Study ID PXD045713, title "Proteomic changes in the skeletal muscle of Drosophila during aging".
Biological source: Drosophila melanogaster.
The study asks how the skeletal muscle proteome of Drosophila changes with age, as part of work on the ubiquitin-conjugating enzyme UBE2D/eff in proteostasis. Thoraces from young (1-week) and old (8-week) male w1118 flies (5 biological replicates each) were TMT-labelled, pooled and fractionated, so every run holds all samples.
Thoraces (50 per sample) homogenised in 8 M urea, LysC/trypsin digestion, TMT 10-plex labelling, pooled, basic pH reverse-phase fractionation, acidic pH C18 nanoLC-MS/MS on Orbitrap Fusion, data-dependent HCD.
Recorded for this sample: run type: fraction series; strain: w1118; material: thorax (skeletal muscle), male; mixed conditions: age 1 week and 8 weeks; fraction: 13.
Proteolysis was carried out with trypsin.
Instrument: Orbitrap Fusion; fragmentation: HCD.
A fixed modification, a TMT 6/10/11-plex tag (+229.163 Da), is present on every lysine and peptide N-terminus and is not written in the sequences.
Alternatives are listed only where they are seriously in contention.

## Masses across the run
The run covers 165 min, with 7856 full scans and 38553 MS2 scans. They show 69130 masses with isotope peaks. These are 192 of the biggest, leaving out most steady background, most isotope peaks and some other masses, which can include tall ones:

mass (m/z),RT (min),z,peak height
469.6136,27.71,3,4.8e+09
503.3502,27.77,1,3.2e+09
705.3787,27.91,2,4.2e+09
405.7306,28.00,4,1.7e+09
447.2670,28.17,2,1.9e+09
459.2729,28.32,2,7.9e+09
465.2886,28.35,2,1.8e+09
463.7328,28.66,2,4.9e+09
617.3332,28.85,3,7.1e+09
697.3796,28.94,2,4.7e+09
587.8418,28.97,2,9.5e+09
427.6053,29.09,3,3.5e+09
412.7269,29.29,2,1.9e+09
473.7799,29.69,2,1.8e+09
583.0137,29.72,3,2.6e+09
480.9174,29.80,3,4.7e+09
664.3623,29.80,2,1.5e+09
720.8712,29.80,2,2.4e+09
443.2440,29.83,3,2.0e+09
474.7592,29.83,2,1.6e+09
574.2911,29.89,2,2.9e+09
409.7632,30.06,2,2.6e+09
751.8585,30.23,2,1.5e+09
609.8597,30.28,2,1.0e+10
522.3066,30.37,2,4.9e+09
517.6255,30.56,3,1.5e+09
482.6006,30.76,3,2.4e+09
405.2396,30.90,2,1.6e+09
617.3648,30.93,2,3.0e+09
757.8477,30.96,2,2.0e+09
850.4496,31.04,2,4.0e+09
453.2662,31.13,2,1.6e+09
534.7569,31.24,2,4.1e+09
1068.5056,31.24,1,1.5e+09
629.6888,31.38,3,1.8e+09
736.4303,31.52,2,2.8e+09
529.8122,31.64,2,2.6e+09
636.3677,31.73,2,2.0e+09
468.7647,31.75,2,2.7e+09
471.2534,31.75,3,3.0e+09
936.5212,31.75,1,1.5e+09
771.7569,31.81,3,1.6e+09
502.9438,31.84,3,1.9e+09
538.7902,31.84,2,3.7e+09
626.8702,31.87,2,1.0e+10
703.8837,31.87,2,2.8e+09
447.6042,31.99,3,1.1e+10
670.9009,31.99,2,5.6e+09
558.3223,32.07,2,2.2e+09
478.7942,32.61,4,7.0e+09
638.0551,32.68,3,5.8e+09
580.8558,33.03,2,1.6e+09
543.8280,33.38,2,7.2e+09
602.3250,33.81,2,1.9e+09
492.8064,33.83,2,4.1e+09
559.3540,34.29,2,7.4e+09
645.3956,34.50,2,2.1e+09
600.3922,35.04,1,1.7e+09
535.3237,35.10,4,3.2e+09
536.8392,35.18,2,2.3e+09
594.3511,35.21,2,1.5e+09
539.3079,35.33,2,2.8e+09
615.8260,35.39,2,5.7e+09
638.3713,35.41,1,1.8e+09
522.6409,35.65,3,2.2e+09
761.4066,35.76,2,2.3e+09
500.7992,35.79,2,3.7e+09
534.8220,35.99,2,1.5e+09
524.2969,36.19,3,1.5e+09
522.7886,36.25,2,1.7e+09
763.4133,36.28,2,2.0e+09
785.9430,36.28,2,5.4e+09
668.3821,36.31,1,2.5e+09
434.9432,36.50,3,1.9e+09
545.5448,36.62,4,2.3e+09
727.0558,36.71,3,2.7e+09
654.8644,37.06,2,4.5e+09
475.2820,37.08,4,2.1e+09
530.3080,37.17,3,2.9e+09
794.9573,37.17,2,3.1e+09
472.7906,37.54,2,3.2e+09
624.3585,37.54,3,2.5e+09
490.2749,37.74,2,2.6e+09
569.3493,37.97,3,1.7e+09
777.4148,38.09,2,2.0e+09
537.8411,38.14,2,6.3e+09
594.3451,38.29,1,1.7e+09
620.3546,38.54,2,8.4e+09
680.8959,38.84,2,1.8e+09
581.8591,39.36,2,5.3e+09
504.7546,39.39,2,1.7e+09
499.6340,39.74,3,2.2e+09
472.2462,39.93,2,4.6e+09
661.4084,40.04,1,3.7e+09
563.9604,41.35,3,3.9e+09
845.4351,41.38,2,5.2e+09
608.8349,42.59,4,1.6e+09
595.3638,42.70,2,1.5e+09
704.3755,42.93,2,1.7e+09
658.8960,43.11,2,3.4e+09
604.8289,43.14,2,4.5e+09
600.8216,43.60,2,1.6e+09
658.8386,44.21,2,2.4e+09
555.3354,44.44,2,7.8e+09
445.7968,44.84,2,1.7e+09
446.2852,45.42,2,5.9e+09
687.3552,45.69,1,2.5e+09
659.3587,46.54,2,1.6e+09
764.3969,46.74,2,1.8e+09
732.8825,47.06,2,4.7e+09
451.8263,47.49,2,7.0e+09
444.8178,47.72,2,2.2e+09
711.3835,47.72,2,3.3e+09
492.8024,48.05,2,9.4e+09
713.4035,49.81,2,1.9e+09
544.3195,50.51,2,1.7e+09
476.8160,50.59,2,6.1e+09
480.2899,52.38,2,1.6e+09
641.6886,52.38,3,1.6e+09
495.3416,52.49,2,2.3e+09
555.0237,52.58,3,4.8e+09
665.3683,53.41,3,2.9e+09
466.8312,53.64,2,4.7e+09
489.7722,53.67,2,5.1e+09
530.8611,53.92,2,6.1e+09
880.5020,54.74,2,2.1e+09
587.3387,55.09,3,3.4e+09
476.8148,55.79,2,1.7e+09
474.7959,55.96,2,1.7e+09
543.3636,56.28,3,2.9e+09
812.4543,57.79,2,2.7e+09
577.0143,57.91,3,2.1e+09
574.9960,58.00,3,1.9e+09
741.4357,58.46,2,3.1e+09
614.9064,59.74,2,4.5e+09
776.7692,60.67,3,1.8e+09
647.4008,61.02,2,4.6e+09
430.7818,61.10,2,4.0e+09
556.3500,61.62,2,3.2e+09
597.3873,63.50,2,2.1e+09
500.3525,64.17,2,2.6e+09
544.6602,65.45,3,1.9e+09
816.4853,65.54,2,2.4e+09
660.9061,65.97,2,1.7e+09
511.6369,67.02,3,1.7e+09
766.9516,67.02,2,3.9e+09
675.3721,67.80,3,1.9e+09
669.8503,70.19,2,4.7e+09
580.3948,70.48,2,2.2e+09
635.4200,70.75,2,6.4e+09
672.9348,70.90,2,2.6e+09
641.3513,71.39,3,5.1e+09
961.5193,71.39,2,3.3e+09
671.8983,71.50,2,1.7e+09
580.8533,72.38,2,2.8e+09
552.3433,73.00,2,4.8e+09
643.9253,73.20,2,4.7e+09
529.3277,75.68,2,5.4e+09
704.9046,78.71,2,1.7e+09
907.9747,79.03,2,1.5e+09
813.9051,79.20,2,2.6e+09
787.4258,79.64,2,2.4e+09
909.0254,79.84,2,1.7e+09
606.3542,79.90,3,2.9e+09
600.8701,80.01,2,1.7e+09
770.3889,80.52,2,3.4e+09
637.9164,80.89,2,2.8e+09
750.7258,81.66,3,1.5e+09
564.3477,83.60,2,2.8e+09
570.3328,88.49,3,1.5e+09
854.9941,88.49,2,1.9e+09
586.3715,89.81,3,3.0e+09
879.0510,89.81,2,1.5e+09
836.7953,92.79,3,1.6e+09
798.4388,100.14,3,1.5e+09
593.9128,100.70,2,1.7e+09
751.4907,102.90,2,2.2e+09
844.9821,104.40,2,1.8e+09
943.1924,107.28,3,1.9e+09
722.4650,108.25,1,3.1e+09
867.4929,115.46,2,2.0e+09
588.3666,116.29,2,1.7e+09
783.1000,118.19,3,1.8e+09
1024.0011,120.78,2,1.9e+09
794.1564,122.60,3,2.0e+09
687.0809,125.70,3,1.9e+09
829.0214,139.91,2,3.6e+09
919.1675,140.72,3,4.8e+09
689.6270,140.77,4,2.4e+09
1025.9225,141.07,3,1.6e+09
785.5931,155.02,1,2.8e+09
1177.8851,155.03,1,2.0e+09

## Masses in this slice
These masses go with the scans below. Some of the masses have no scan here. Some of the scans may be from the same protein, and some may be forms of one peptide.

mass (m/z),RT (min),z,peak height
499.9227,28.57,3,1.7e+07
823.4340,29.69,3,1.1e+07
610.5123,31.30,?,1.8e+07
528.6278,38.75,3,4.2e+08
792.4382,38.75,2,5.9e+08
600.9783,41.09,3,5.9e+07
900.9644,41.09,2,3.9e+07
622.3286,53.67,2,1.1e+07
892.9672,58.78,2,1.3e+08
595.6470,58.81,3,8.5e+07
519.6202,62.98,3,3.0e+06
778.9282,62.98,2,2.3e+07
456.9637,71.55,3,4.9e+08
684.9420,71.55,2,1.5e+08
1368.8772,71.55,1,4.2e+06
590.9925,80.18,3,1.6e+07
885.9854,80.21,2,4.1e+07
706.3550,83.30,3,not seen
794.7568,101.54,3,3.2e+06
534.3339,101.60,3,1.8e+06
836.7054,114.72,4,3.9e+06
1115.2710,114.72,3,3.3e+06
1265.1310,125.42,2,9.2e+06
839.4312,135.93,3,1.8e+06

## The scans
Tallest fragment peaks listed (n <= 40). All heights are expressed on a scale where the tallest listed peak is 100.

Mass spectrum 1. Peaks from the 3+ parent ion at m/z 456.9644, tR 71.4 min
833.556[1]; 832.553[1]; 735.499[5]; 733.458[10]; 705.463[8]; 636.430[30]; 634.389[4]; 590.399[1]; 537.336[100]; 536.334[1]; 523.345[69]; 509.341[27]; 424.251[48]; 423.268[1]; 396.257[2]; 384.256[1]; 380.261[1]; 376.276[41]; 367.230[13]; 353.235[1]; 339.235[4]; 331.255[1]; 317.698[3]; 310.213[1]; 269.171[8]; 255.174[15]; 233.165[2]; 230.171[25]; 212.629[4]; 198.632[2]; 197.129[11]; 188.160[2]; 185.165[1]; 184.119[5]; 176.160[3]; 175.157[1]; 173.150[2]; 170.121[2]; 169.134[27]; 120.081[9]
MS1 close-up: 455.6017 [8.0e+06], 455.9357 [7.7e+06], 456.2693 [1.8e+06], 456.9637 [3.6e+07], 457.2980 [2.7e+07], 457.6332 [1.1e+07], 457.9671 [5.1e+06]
Fragment ions:
ion	m/z
immonium F	120.081
int PV-CO	169.134
b1^2	184.119
int PV	197.129
b2^2	212.629
intact tag	230.171
b3^2	269.171
int LPV	310.213
b4^2	317.698
a1	339.235
b1	367.230
y1	376.276
a2	396.257
b2	424.251
a3	509.341
y2	523.345
b3	537.336
b4	634.389
y3	636.430
a5	705.463
b5	733.458
y4	735.499
y5	832.553
Top hit: HGLPVIFK
Estimated probability: 0.99
Protein: Pyruvate carboxylase (Pcb, Q0E9E2)

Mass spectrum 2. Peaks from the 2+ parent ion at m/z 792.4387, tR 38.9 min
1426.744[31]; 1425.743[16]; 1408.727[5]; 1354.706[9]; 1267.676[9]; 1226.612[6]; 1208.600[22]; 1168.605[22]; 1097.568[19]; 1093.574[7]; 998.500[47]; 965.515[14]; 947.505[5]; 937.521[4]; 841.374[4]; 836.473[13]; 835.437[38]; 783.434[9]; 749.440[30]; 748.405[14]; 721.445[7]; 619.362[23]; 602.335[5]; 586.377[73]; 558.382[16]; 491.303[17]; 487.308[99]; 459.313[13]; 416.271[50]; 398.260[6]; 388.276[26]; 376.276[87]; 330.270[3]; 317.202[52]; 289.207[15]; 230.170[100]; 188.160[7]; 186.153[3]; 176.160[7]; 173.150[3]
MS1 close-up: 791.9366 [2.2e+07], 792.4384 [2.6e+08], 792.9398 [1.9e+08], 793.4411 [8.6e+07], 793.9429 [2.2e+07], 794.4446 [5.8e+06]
Fragment ions:
ion	m/z
intact tag	230.170
a1	289.207
b1	317.202
y1	376.276
a2	388.276
b2-H2O	398.260
b2	416.271
a3	459.313
b3	487.308
y2	491.303
a4	558.382
b4	586.377
y3-NH3	602.335
y3	619.362
a5	721.445
y4	748.405
b5	749.440
p-H2O^2	783.434
y5	835.437
b6	836.473
a7	937.521
b7-H2O	947.505
b7	965.515
y6	998.500
b8	1093.574
y7	1097.568
y8	1168.605
b9	1208.600
y9	1267.676
Top hit: SVAVYSEQDK
Estimated probability: 0.99
Protein: Pyruvate carboxylase (Pcb, Q0E9E2)

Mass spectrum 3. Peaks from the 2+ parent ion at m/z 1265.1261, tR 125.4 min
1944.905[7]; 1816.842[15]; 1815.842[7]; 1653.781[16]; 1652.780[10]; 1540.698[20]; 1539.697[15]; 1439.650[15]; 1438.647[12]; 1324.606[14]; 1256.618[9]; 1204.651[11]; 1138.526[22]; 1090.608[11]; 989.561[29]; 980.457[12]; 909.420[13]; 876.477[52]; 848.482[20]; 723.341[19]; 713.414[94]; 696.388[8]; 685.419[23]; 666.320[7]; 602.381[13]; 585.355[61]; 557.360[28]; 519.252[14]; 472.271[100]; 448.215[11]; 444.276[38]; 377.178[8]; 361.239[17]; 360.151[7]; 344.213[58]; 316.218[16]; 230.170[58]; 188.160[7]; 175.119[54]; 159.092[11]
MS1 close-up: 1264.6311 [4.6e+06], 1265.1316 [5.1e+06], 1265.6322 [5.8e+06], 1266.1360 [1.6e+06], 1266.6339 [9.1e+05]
Fragment ions:
ion	m/z
immonium W	159.092
y1	175.119
intact tag	230.170
y3-NH3	360.151
y3	377.178
y4	448.215
y5	519.252
y6	666.320
b4-H2O	696.388
y7	723.341
y8	909.420
y9	980.457
y11	1138.526
p-NH3^2	1256.618
y12	1324.606
y13	1438.647
y13 isotope	1439.650
y14	1539.697
y14 isotope	1540.698
y15	1652.780
y15 isotope	1653.781
y16	1815.842
y16 isotope	1816.842
Top hit: DQLQYLTNWGTAWGFAASDR
Estimated probability: 0.99
Protein: Alpha-amylase B (Amy-d, P81641) (or a close relative)

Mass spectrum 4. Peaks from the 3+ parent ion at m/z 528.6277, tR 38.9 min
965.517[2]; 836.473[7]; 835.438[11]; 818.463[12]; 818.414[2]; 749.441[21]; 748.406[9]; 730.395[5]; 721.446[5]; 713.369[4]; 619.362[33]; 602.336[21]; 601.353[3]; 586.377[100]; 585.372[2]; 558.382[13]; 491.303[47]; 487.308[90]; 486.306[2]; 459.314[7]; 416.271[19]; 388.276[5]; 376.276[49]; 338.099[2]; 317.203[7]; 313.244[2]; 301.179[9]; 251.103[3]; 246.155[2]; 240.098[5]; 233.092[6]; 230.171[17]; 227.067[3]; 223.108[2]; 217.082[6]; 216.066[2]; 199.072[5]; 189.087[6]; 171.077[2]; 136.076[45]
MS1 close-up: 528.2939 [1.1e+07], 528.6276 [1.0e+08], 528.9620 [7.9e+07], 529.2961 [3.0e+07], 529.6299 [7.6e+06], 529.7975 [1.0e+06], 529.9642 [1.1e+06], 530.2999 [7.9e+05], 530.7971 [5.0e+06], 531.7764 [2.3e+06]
Same neutral mass as scan 2, in a different charge state and at about the same time. The peaks in common include that scan's b5, b6, b7, y1, y2, y3, y4 and y5.
Fragment ions:
ion	m/z
immonium Y	136.076
int SE-CO	189.087
int SE-H2O	199.072
int SE	217.082
int YS-CO	223.108
intact tag	230.171
int YS-H2O	233.092
y2^2	246.155
int YS	251.103
y3-H2O^2	301.179
b1	317.203
y1	376.276
a2	388.276
b2	416.271
a3	459.314
b3	487.308
y2	491.303
a4	558.382
b4	586.377
y3-H2O	601.353
y3-NH3	602.336
y3	619.362
a5	721.446
y4-H2O	730.395
y4	748.406
b5	749.441
y5-NH3	818.414
b6-H2O	818.463
y5	835.438
b6	836.473
b7	965.517
Top hit: SVAVYSEQDK
Estimated probability: 0.99
Protein: Pyruvate carboxylase (Pcb, Q0E9E2)

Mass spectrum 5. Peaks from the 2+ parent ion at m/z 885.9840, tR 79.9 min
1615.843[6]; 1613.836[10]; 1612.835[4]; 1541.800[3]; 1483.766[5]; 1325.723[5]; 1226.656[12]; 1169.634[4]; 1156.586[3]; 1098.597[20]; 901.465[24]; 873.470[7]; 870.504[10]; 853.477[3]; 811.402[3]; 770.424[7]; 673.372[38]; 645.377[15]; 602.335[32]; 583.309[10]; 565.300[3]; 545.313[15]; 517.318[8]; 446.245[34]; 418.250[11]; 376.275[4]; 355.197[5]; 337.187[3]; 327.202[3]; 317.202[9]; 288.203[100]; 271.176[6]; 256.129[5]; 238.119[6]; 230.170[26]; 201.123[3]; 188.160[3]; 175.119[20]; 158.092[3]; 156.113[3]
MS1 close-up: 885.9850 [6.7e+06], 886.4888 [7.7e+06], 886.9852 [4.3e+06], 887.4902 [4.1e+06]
Fragment ions:
ion	m/z
y1-NH3	158.092
y1	175.119
int TV	201.123
intact tag	230.170
int PGT-H2O	238.119
int PGT	256.129
y2-NH3	271.176
y2	288.203
b1	317.202
int PGTV	355.197
a2	418.250
b2	446.245
a3	517.318
b3	545.313
int PGTVID	583.309
b4	602.335
a5	645.377
b5	673.372
b6	770.424
y8-NH3	853.477
y8	870.504
a7	873.470
b7	901.465
y10	1098.597
b10	1156.586
y11	1169.634
y12	1226.656
y13	1325.723
b13	1483.766
Top hit: SEVGAPMPGTVIDIR
Estimated probability: 0.99
Protein: Pyruvate carboxylase (Pcb, Q0E9E2)

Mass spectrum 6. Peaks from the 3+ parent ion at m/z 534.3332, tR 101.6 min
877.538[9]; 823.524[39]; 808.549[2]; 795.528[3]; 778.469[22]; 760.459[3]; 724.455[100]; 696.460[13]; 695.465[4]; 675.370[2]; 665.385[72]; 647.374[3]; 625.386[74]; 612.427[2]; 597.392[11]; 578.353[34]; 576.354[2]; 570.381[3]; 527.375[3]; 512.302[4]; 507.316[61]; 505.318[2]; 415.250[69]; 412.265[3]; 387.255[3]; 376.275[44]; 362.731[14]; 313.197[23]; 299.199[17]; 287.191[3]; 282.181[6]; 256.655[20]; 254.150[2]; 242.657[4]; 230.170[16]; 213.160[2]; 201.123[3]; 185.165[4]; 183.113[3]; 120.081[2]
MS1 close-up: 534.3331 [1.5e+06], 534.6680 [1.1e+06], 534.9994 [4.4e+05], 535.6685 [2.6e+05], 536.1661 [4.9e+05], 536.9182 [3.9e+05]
Fragment ions:
ion	m/z
int LS-H2O	183.113
int LV-CO	185.165
int LS	201.123
int LV	213.160
intact tag	230.170
b1	287.191
y1	376.275
a2	387.255
b2	415.250
y2	507.316
b3	512.302
y3	578.353
a4	597.392
b4	625.386
y4-H2O	647.374
y4	665.385
a5	696.460
b5	724.455
y5-H2O	760.459
y5	778.469
a6	795.528
b6	823.524
y6	877.538
Top hit: GQPLVVLSAMK
Estimated probability: 0.99
Protein: Pyruvate carboxylase (Pcb, Q0E9E2)

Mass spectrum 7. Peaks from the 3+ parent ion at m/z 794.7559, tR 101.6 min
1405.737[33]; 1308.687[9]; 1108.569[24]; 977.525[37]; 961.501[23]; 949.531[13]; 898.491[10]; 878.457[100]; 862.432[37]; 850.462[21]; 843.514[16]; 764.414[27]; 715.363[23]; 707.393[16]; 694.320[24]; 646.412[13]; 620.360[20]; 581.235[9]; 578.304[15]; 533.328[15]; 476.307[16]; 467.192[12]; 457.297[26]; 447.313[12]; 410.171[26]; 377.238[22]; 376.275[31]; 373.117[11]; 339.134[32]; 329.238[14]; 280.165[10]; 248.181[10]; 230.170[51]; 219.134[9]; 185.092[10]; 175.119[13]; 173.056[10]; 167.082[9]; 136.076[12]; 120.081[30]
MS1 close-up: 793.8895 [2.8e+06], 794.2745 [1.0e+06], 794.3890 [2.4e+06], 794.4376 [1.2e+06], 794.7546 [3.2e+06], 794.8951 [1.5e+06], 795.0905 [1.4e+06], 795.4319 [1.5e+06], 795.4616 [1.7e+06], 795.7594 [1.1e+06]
Fragment ions:
ion	m/z
immonium F	120.081
immonium Y	136.076
int PS-H2O	167.082
y1	175.119
int PS	185.092
intact tag	230.170
b1	329.238
b2	457.297
y4	578.304
b3	620.360
b4	707.393
y5	715.363
b5	764.414
a6	850.462
y6	862.432
b6	878.457
a7	949.531
y7	961.501
b7	977.525
y8	1108.569
y10	1308.687
y11	1405.737
Top hit: VQYSGNVPSLFVFHQQFR
Estimated probability: 0.99
Protein: AT04450p (CG11891, Q8T4C5)

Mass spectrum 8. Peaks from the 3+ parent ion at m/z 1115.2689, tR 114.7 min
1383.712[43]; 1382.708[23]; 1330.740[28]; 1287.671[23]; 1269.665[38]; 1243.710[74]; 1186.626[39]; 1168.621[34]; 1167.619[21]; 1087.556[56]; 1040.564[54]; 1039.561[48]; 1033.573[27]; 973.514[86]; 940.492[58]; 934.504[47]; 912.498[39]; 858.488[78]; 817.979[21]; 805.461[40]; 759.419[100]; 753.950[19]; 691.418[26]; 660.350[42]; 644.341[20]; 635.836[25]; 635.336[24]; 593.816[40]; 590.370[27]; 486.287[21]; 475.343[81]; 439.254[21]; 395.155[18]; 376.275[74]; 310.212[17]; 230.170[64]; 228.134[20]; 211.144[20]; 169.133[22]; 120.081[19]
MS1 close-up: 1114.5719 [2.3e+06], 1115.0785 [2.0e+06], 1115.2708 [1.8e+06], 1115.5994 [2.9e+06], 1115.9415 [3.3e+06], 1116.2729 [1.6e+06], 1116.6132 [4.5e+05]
Fragment ions:
ion	m/z
int PL	211.144
int IN	228.134
intact tag	230.170
int PLV	310.212
y1	376.275
int PLVE	439.254
y2	475.343
b2	486.287
y3	590.370
b4	660.350
y4	691.418
b5	759.419
y5	805.461
b6	858.488
y6	934.504
b7	973.514
y7	1033.573
b8	1087.556
b9-H2O	1168.621
b9	1186.626
y9	1243.710
b10-H2O	1269.665
b10	1287.671
y10	1330.740
Top hit: QQSSVVDNVTVINATDLSPLVENTDVK
Estimated probability: 0.99
Protein: UDP-N-acetylglucosamine--peptide N-acetylglucosaminyltransferase 110 kDa subunit (sxc, Q7KJA9)

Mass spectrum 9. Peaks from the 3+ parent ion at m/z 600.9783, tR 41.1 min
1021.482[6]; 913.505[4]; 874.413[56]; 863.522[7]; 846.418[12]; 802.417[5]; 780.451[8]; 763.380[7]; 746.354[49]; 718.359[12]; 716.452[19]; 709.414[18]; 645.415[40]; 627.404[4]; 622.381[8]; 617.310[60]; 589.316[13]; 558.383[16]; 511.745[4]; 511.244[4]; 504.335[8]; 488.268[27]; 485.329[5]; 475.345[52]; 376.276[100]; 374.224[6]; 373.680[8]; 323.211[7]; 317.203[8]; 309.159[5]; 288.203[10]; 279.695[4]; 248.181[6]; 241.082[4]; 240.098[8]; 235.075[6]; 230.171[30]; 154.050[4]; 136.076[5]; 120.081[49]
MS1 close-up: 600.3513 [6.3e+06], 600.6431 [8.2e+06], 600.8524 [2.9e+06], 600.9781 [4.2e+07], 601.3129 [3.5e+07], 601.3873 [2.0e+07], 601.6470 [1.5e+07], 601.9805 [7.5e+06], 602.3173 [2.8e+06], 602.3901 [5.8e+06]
Fragment ions:
ion	m/z
immonium F	120.081
intact tag	230.171
int SM[+15.9949]	235.075
b1	317.203
b2	374.224
y1	376.276
y2	475.345
b3	488.268
y3-CH4SO	558.383
a4	589.316
b4	617.310
y3	622.381
y4-CH4SO	645.415
y4	709.414
y5-CH4SO	716.452
a5	718.359
b5	746.354
y5	780.451
a6	846.418
y6-CH4SO	863.522
b6	874.413
b7	1021.482
Top hit: SGNEEQFASM[+15.9949]VK
Estimated probability: 0.99
Protein: Alpha-amylase B (Amy-d, P81641) (or a close relative)

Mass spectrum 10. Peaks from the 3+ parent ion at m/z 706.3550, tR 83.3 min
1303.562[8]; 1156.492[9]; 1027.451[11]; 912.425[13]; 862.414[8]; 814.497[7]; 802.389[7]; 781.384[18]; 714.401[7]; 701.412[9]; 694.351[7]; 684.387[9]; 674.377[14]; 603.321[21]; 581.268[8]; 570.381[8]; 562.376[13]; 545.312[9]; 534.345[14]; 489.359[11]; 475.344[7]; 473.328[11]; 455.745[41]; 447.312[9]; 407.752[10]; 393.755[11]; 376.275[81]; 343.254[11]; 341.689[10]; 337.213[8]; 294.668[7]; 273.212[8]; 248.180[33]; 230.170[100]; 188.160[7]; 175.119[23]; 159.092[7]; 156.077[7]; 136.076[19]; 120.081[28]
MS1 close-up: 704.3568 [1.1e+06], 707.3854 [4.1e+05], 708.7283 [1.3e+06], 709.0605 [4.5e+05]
Fragment ions:
ion	m/z
immonium F	120.081
immonium Y	136.076
y1	175.119
intact tag	230.170
b3^2	294.668
b5^2	407.752
y4	581.268
b8^2	603.321
b4-NH3	684.387
y5	694.351
b4	701.412
y6	781.384
b5	814.497
y7	912.425
y8	1027.451
y9	1156.492
y10	1303.562
Top hit: RDSIIFEDMSLENYR
Estimated probability: 0.99
Protein: AT04450p (CG11891, Q8T4C5)

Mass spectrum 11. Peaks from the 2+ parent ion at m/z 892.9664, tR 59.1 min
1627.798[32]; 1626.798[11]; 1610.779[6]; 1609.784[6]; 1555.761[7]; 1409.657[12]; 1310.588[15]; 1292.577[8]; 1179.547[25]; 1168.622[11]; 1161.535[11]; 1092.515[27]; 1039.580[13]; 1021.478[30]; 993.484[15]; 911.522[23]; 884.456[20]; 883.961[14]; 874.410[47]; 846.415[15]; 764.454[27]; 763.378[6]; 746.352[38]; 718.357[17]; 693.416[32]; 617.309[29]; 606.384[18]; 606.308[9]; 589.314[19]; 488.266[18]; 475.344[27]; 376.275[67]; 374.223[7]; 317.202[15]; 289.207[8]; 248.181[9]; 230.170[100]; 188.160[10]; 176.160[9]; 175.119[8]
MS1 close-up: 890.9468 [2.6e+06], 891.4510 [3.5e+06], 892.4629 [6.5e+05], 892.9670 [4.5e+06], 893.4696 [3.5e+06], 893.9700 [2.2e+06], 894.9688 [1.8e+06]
Against scan 9, the neutral mass is about 15.99 Da lighter. The peaks in common include scan 9's b2, b3, b4, b5, b6, b7, y1 and y2. Moved by the same mass: that scan's y3 to 606.384, y4 to 693.416, y5 to 764.454.
Fragment ions:
ion	m/z
intact tag	230.170
a1	289.207
b1	317.202
b2	374.223
y1	376.275
y2	475.344
b3	488.266
a4	589.314
y3	606.384
b4	617.309
y4	693.416
a5	718.357
b5	746.352
y5	764.454
a6	846.415
b6	874.410
p-H2O^2	883.961
p-NH3^2	884.456
y6	911.522
a7	993.484
b7	1021.478
y7	1039.580
b8	1092.515
b9-H2O	1161.535
y8	1168.622
b9	1179.547
b10-H2O	1292.577
b10	1310.588
b11	1409.657
Top hit: SGNEEQFASMVK
Estimated probability: 0.99
Protein: Alpha-amylase B (Amy-d, P81641) (or a close relative)

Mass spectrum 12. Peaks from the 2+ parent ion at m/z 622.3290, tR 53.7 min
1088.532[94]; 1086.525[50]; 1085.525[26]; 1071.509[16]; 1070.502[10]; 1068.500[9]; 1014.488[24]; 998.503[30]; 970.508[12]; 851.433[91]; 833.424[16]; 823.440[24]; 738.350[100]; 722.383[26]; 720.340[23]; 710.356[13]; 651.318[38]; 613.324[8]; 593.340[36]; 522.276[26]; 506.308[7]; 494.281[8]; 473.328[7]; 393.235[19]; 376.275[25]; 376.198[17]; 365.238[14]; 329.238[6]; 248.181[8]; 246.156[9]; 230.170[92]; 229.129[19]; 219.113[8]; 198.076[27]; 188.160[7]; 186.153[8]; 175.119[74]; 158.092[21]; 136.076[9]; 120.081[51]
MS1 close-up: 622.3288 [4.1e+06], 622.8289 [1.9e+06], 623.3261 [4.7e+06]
Fragment ions:
ion	m/z
immonium F	120.081
immonium Y	136.076
y1-NH3	158.092
y1	175.119
int FA	219.113
y2-NH3	229.129
intact tag	230.170
y2	246.156
a1	365.238
y3-NH3	376.198
b1	393.235
a2	494.281
y4	506.308
b2	522.276
y5	593.340
p-H2O^2	613.324
b3	651.318
a4	710.356
b4-H2O	720.340
y6	722.383
b4	738.350
a5	823.440
b5-H2O	833.424
b5	851.433
a6	970.508
b6	998.503
Top hit: YEESLFAR
Estimated probability: 0.99
Protein: IP08170p (AAF46801, Q4V4U2)

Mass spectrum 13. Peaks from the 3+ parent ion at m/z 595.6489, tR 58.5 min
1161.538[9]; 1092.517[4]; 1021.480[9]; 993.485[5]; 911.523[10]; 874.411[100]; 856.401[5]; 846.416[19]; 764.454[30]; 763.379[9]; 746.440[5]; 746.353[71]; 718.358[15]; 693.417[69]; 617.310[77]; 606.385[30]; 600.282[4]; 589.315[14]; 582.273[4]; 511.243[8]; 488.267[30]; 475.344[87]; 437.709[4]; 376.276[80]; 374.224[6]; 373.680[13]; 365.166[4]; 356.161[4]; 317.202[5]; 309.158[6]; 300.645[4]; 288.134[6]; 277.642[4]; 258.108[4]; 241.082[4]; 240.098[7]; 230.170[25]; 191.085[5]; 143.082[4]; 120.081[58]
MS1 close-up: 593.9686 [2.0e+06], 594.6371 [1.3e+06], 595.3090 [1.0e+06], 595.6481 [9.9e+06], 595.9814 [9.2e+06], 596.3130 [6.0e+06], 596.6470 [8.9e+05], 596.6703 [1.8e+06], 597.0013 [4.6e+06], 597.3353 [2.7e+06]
Same neutral mass as scan 11, at another charge. Shared peaks include scan 11's b7, b8, y1, y2, y3, y4, y5 and y6.
Fragment ions:
ion	m/z
immonium F	120.081
intact tag	230.170
int EQ-H2O	240.098
int EQ	258.108
b1	317.202
b2	374.224
y1	376.276
y2	475.344
b3	488.267
a4	589.315
b4-NH3	600.282
y3	606.385
b4	617.310
y4	693.417
a5	718.358
b5	746.353
y5-H2O	746.440
y5	764.454
a6	846.416
b6-H2O	856.401
b6	874.411
y6	911.523
a7	993.485
b7	1021.480
b8	1092.517
b9-H2O	1161.538
Top hit: SGNEEQFASMVK
Estimated probability: 0.99
Protein: Alpha-amylase B (Amy-d, P81641) (or a close relative)

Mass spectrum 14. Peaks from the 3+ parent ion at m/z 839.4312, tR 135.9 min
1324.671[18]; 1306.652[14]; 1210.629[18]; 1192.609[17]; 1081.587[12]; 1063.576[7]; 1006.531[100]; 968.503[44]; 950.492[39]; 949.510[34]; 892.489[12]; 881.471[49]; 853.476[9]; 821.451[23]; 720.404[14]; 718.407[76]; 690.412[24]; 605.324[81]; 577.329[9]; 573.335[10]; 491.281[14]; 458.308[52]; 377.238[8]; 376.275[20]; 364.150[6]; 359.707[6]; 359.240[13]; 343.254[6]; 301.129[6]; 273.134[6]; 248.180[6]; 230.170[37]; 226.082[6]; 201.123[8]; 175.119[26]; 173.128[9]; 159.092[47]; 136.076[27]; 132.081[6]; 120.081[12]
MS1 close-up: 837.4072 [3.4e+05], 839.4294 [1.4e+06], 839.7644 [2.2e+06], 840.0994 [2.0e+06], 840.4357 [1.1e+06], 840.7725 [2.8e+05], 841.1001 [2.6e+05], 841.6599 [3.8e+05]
Fragment ions:
ion	m/z
immonium F	120.081
immonium Y	136.076
immonium W	159.092
int SL-CO	173.128
y1	175.119
int SL	201.123
intact tag	230.170
int NW-CO	273.134
int NW	301.129
y3	359.240
int TFD	364.150
b1	377.238
y4	458.308
b2	491.281
y5	573.335
a3	577.329
b3	605.324
a4	690.412
b4	718.407
y6	720.404
y7	821.451
a5	853.476
b5	881.471
y8	892.489
y9	949.510
b6-H2O	950.492
b6	968.503
y10	1006.531
b7-H2O	1063.576
b7	1081.587
y11	1192.609
b8	1210.629
y12	1306.652
b9	1324.671
Top hit: FNNLYSLENWGGATFDVALR
Estimated probability: 0.99
Protein: Pyruvate carboxylase (Pcb, Q0E9E2)

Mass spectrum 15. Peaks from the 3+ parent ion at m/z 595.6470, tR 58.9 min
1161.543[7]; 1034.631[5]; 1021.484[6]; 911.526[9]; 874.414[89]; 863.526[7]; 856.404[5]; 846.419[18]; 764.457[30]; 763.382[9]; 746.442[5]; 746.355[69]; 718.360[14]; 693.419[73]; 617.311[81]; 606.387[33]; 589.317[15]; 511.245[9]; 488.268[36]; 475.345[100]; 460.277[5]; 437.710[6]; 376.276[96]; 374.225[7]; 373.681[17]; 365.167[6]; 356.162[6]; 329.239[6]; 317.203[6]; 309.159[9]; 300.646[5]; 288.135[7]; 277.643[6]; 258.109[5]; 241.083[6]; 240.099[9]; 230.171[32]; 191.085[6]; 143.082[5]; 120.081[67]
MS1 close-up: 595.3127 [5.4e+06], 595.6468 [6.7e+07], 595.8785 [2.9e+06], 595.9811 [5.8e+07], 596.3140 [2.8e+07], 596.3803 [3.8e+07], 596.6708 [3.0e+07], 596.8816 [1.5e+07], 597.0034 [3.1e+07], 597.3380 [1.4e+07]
Same neutral mass as scan 11, in a different charge state and at about the same time. Recurring here: scan 11's b6, b7, y1, y2, y3, y4, y5 and y6.
Fragment ions:
ion	m/z
immonium F	120.081
intact tag	230.171
int EQ-H2O	240.099
int EQ	258.109
b1	317.203
b2	374.225
y1	376.276
a3	460.277
y2	475.345
b3	488.268
a4	589.317
y3	606.387
b4	617.311
y4	693.419
a5	718.360
b5	746.355
y5-H2O	746.442
y5	764.457
a6	846.419
b6-H2O	856.404
b6	874.414
y6	911.526
b7	1021.484
b9-H2O	1161.543
Top hit: SGNEEQFASMVK
Estimated probability: 0.99
Protein: Alpha-amylase B (Amy-d, P81641) (or a close relative)

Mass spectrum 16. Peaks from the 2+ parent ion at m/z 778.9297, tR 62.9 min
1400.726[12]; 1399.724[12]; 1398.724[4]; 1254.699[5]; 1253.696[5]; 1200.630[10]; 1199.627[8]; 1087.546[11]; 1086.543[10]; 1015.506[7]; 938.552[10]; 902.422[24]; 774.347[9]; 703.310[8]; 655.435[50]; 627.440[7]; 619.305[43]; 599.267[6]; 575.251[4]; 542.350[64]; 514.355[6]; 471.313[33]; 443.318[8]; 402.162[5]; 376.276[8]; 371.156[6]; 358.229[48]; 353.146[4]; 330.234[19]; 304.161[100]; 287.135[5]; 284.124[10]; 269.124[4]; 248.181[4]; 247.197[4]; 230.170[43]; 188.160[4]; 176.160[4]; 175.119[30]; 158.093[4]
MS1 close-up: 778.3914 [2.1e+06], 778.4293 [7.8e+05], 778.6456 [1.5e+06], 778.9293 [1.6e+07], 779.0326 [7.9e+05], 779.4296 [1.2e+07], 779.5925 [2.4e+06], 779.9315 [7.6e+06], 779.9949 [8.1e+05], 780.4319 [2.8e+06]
Fragment ions:
ion	m/z
y1-NH3	158.093
y1	175.119
intact tag	230.170
int PAD	284.124
y2-NH3	287.135
y2	304.161
a1	330.234
b1	358.229
int PADS	371.156
y3-NH3	402.162
a2	443.318
b2	471.313
a3	514.355
b3	542.350
int PADSID	599.267
y5	619.305
a4	627.440
b4	655.435
y8	902.422
b7	938.552
y9	1015.506
y10	1086.543
y10 isotope	1087.546
y11	1199.627
y11 isotope	1200.630
b10	1253.696
b10 isotope	1254.699
Top hit: QLALPADSIDER
Estimated probability: 0.99
Protein: Nedd8-activating enzyme E1 regulatory subunit (APP-BP1, Q9VTE9)

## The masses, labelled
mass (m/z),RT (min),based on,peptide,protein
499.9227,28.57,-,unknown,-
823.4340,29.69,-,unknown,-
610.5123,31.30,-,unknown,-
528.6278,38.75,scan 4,SVAVYSEQDK,Pcb
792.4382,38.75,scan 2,SVAVYSEQDK,Pcb
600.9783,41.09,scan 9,SGNEEQFASM[+15.9949]VK,Amy-d (or a close relative)
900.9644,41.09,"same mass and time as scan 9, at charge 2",SGNEEQFASM[+15.9949]VK,Amy-d (or a close relative)
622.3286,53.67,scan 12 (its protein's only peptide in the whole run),YEESLFAR,IP08170p (Q4V4U2) (rests on one peptide)
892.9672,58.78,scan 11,SGNEEQFASMVK,Amy-d (or a close relative)
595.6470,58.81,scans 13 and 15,SGNEEQFASMVK,Amy-d (or a close relative)
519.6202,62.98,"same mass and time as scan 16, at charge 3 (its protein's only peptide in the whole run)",QLALPADSIDER,APP-BP1 (rests on one peptide)
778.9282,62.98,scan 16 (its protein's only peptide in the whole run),QLALPADSIDER,APP-BP1 (rests on one peptide)
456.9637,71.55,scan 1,HGLPVIFK,Pcb
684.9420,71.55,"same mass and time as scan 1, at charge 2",HGLPVIFK,Pcb
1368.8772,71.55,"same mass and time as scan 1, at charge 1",HGLPVIFK,Pcb
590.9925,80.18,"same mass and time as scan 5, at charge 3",SEVGAPMPGTVIDIR,Pcb
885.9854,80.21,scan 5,SEVGAPMPGTVIDIR,Pcb
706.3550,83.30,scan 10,RDSIIFEDMSLENYR,AT04450p (Q8T4C5)
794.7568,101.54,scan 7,VQYSGNVPSLFVFHQQFR,AT04450p (Q8T4C5)
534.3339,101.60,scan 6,GQPLVVLSAMK,Pcb
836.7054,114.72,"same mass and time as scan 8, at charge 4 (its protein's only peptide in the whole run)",QQSSVVDNVTVINATDLSPLVENTDVK,sxc (rests on one peptide)
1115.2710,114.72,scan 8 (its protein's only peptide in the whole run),QQSSVVDNVTVINATDLSPLVENTDVK,sxc (rests on one peptide)
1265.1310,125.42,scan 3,DQLQYLTNWGTAWGFAASDR,Amy-d (or a close relative)
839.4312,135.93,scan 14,FNNLYSLENWGGATFDVALR,Pcb

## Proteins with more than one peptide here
- Scans 1, 2, 4, 5, 6 and 14: 5 peptides of Pyruvate carboxylase (Pcb, Q0E9E2). These scans cover residues 65-74, 189-196, 617-636, 1129-1143 and 1153-1163 of its 1197 residues.
- Scans 3, 9, 11, 13 and 15: 2 peptides of Alpha-amylase B (Amy-d, P81641). These scans cover residues 89-100 and 278-297 of its 494 residues. Each could also come from a close relative.
- Scans 7 and 10: 2 peptides of AT04450p (CG11891, Q8T4C5). These scans cover residues 136-150 and 333-350 of its 420 residues.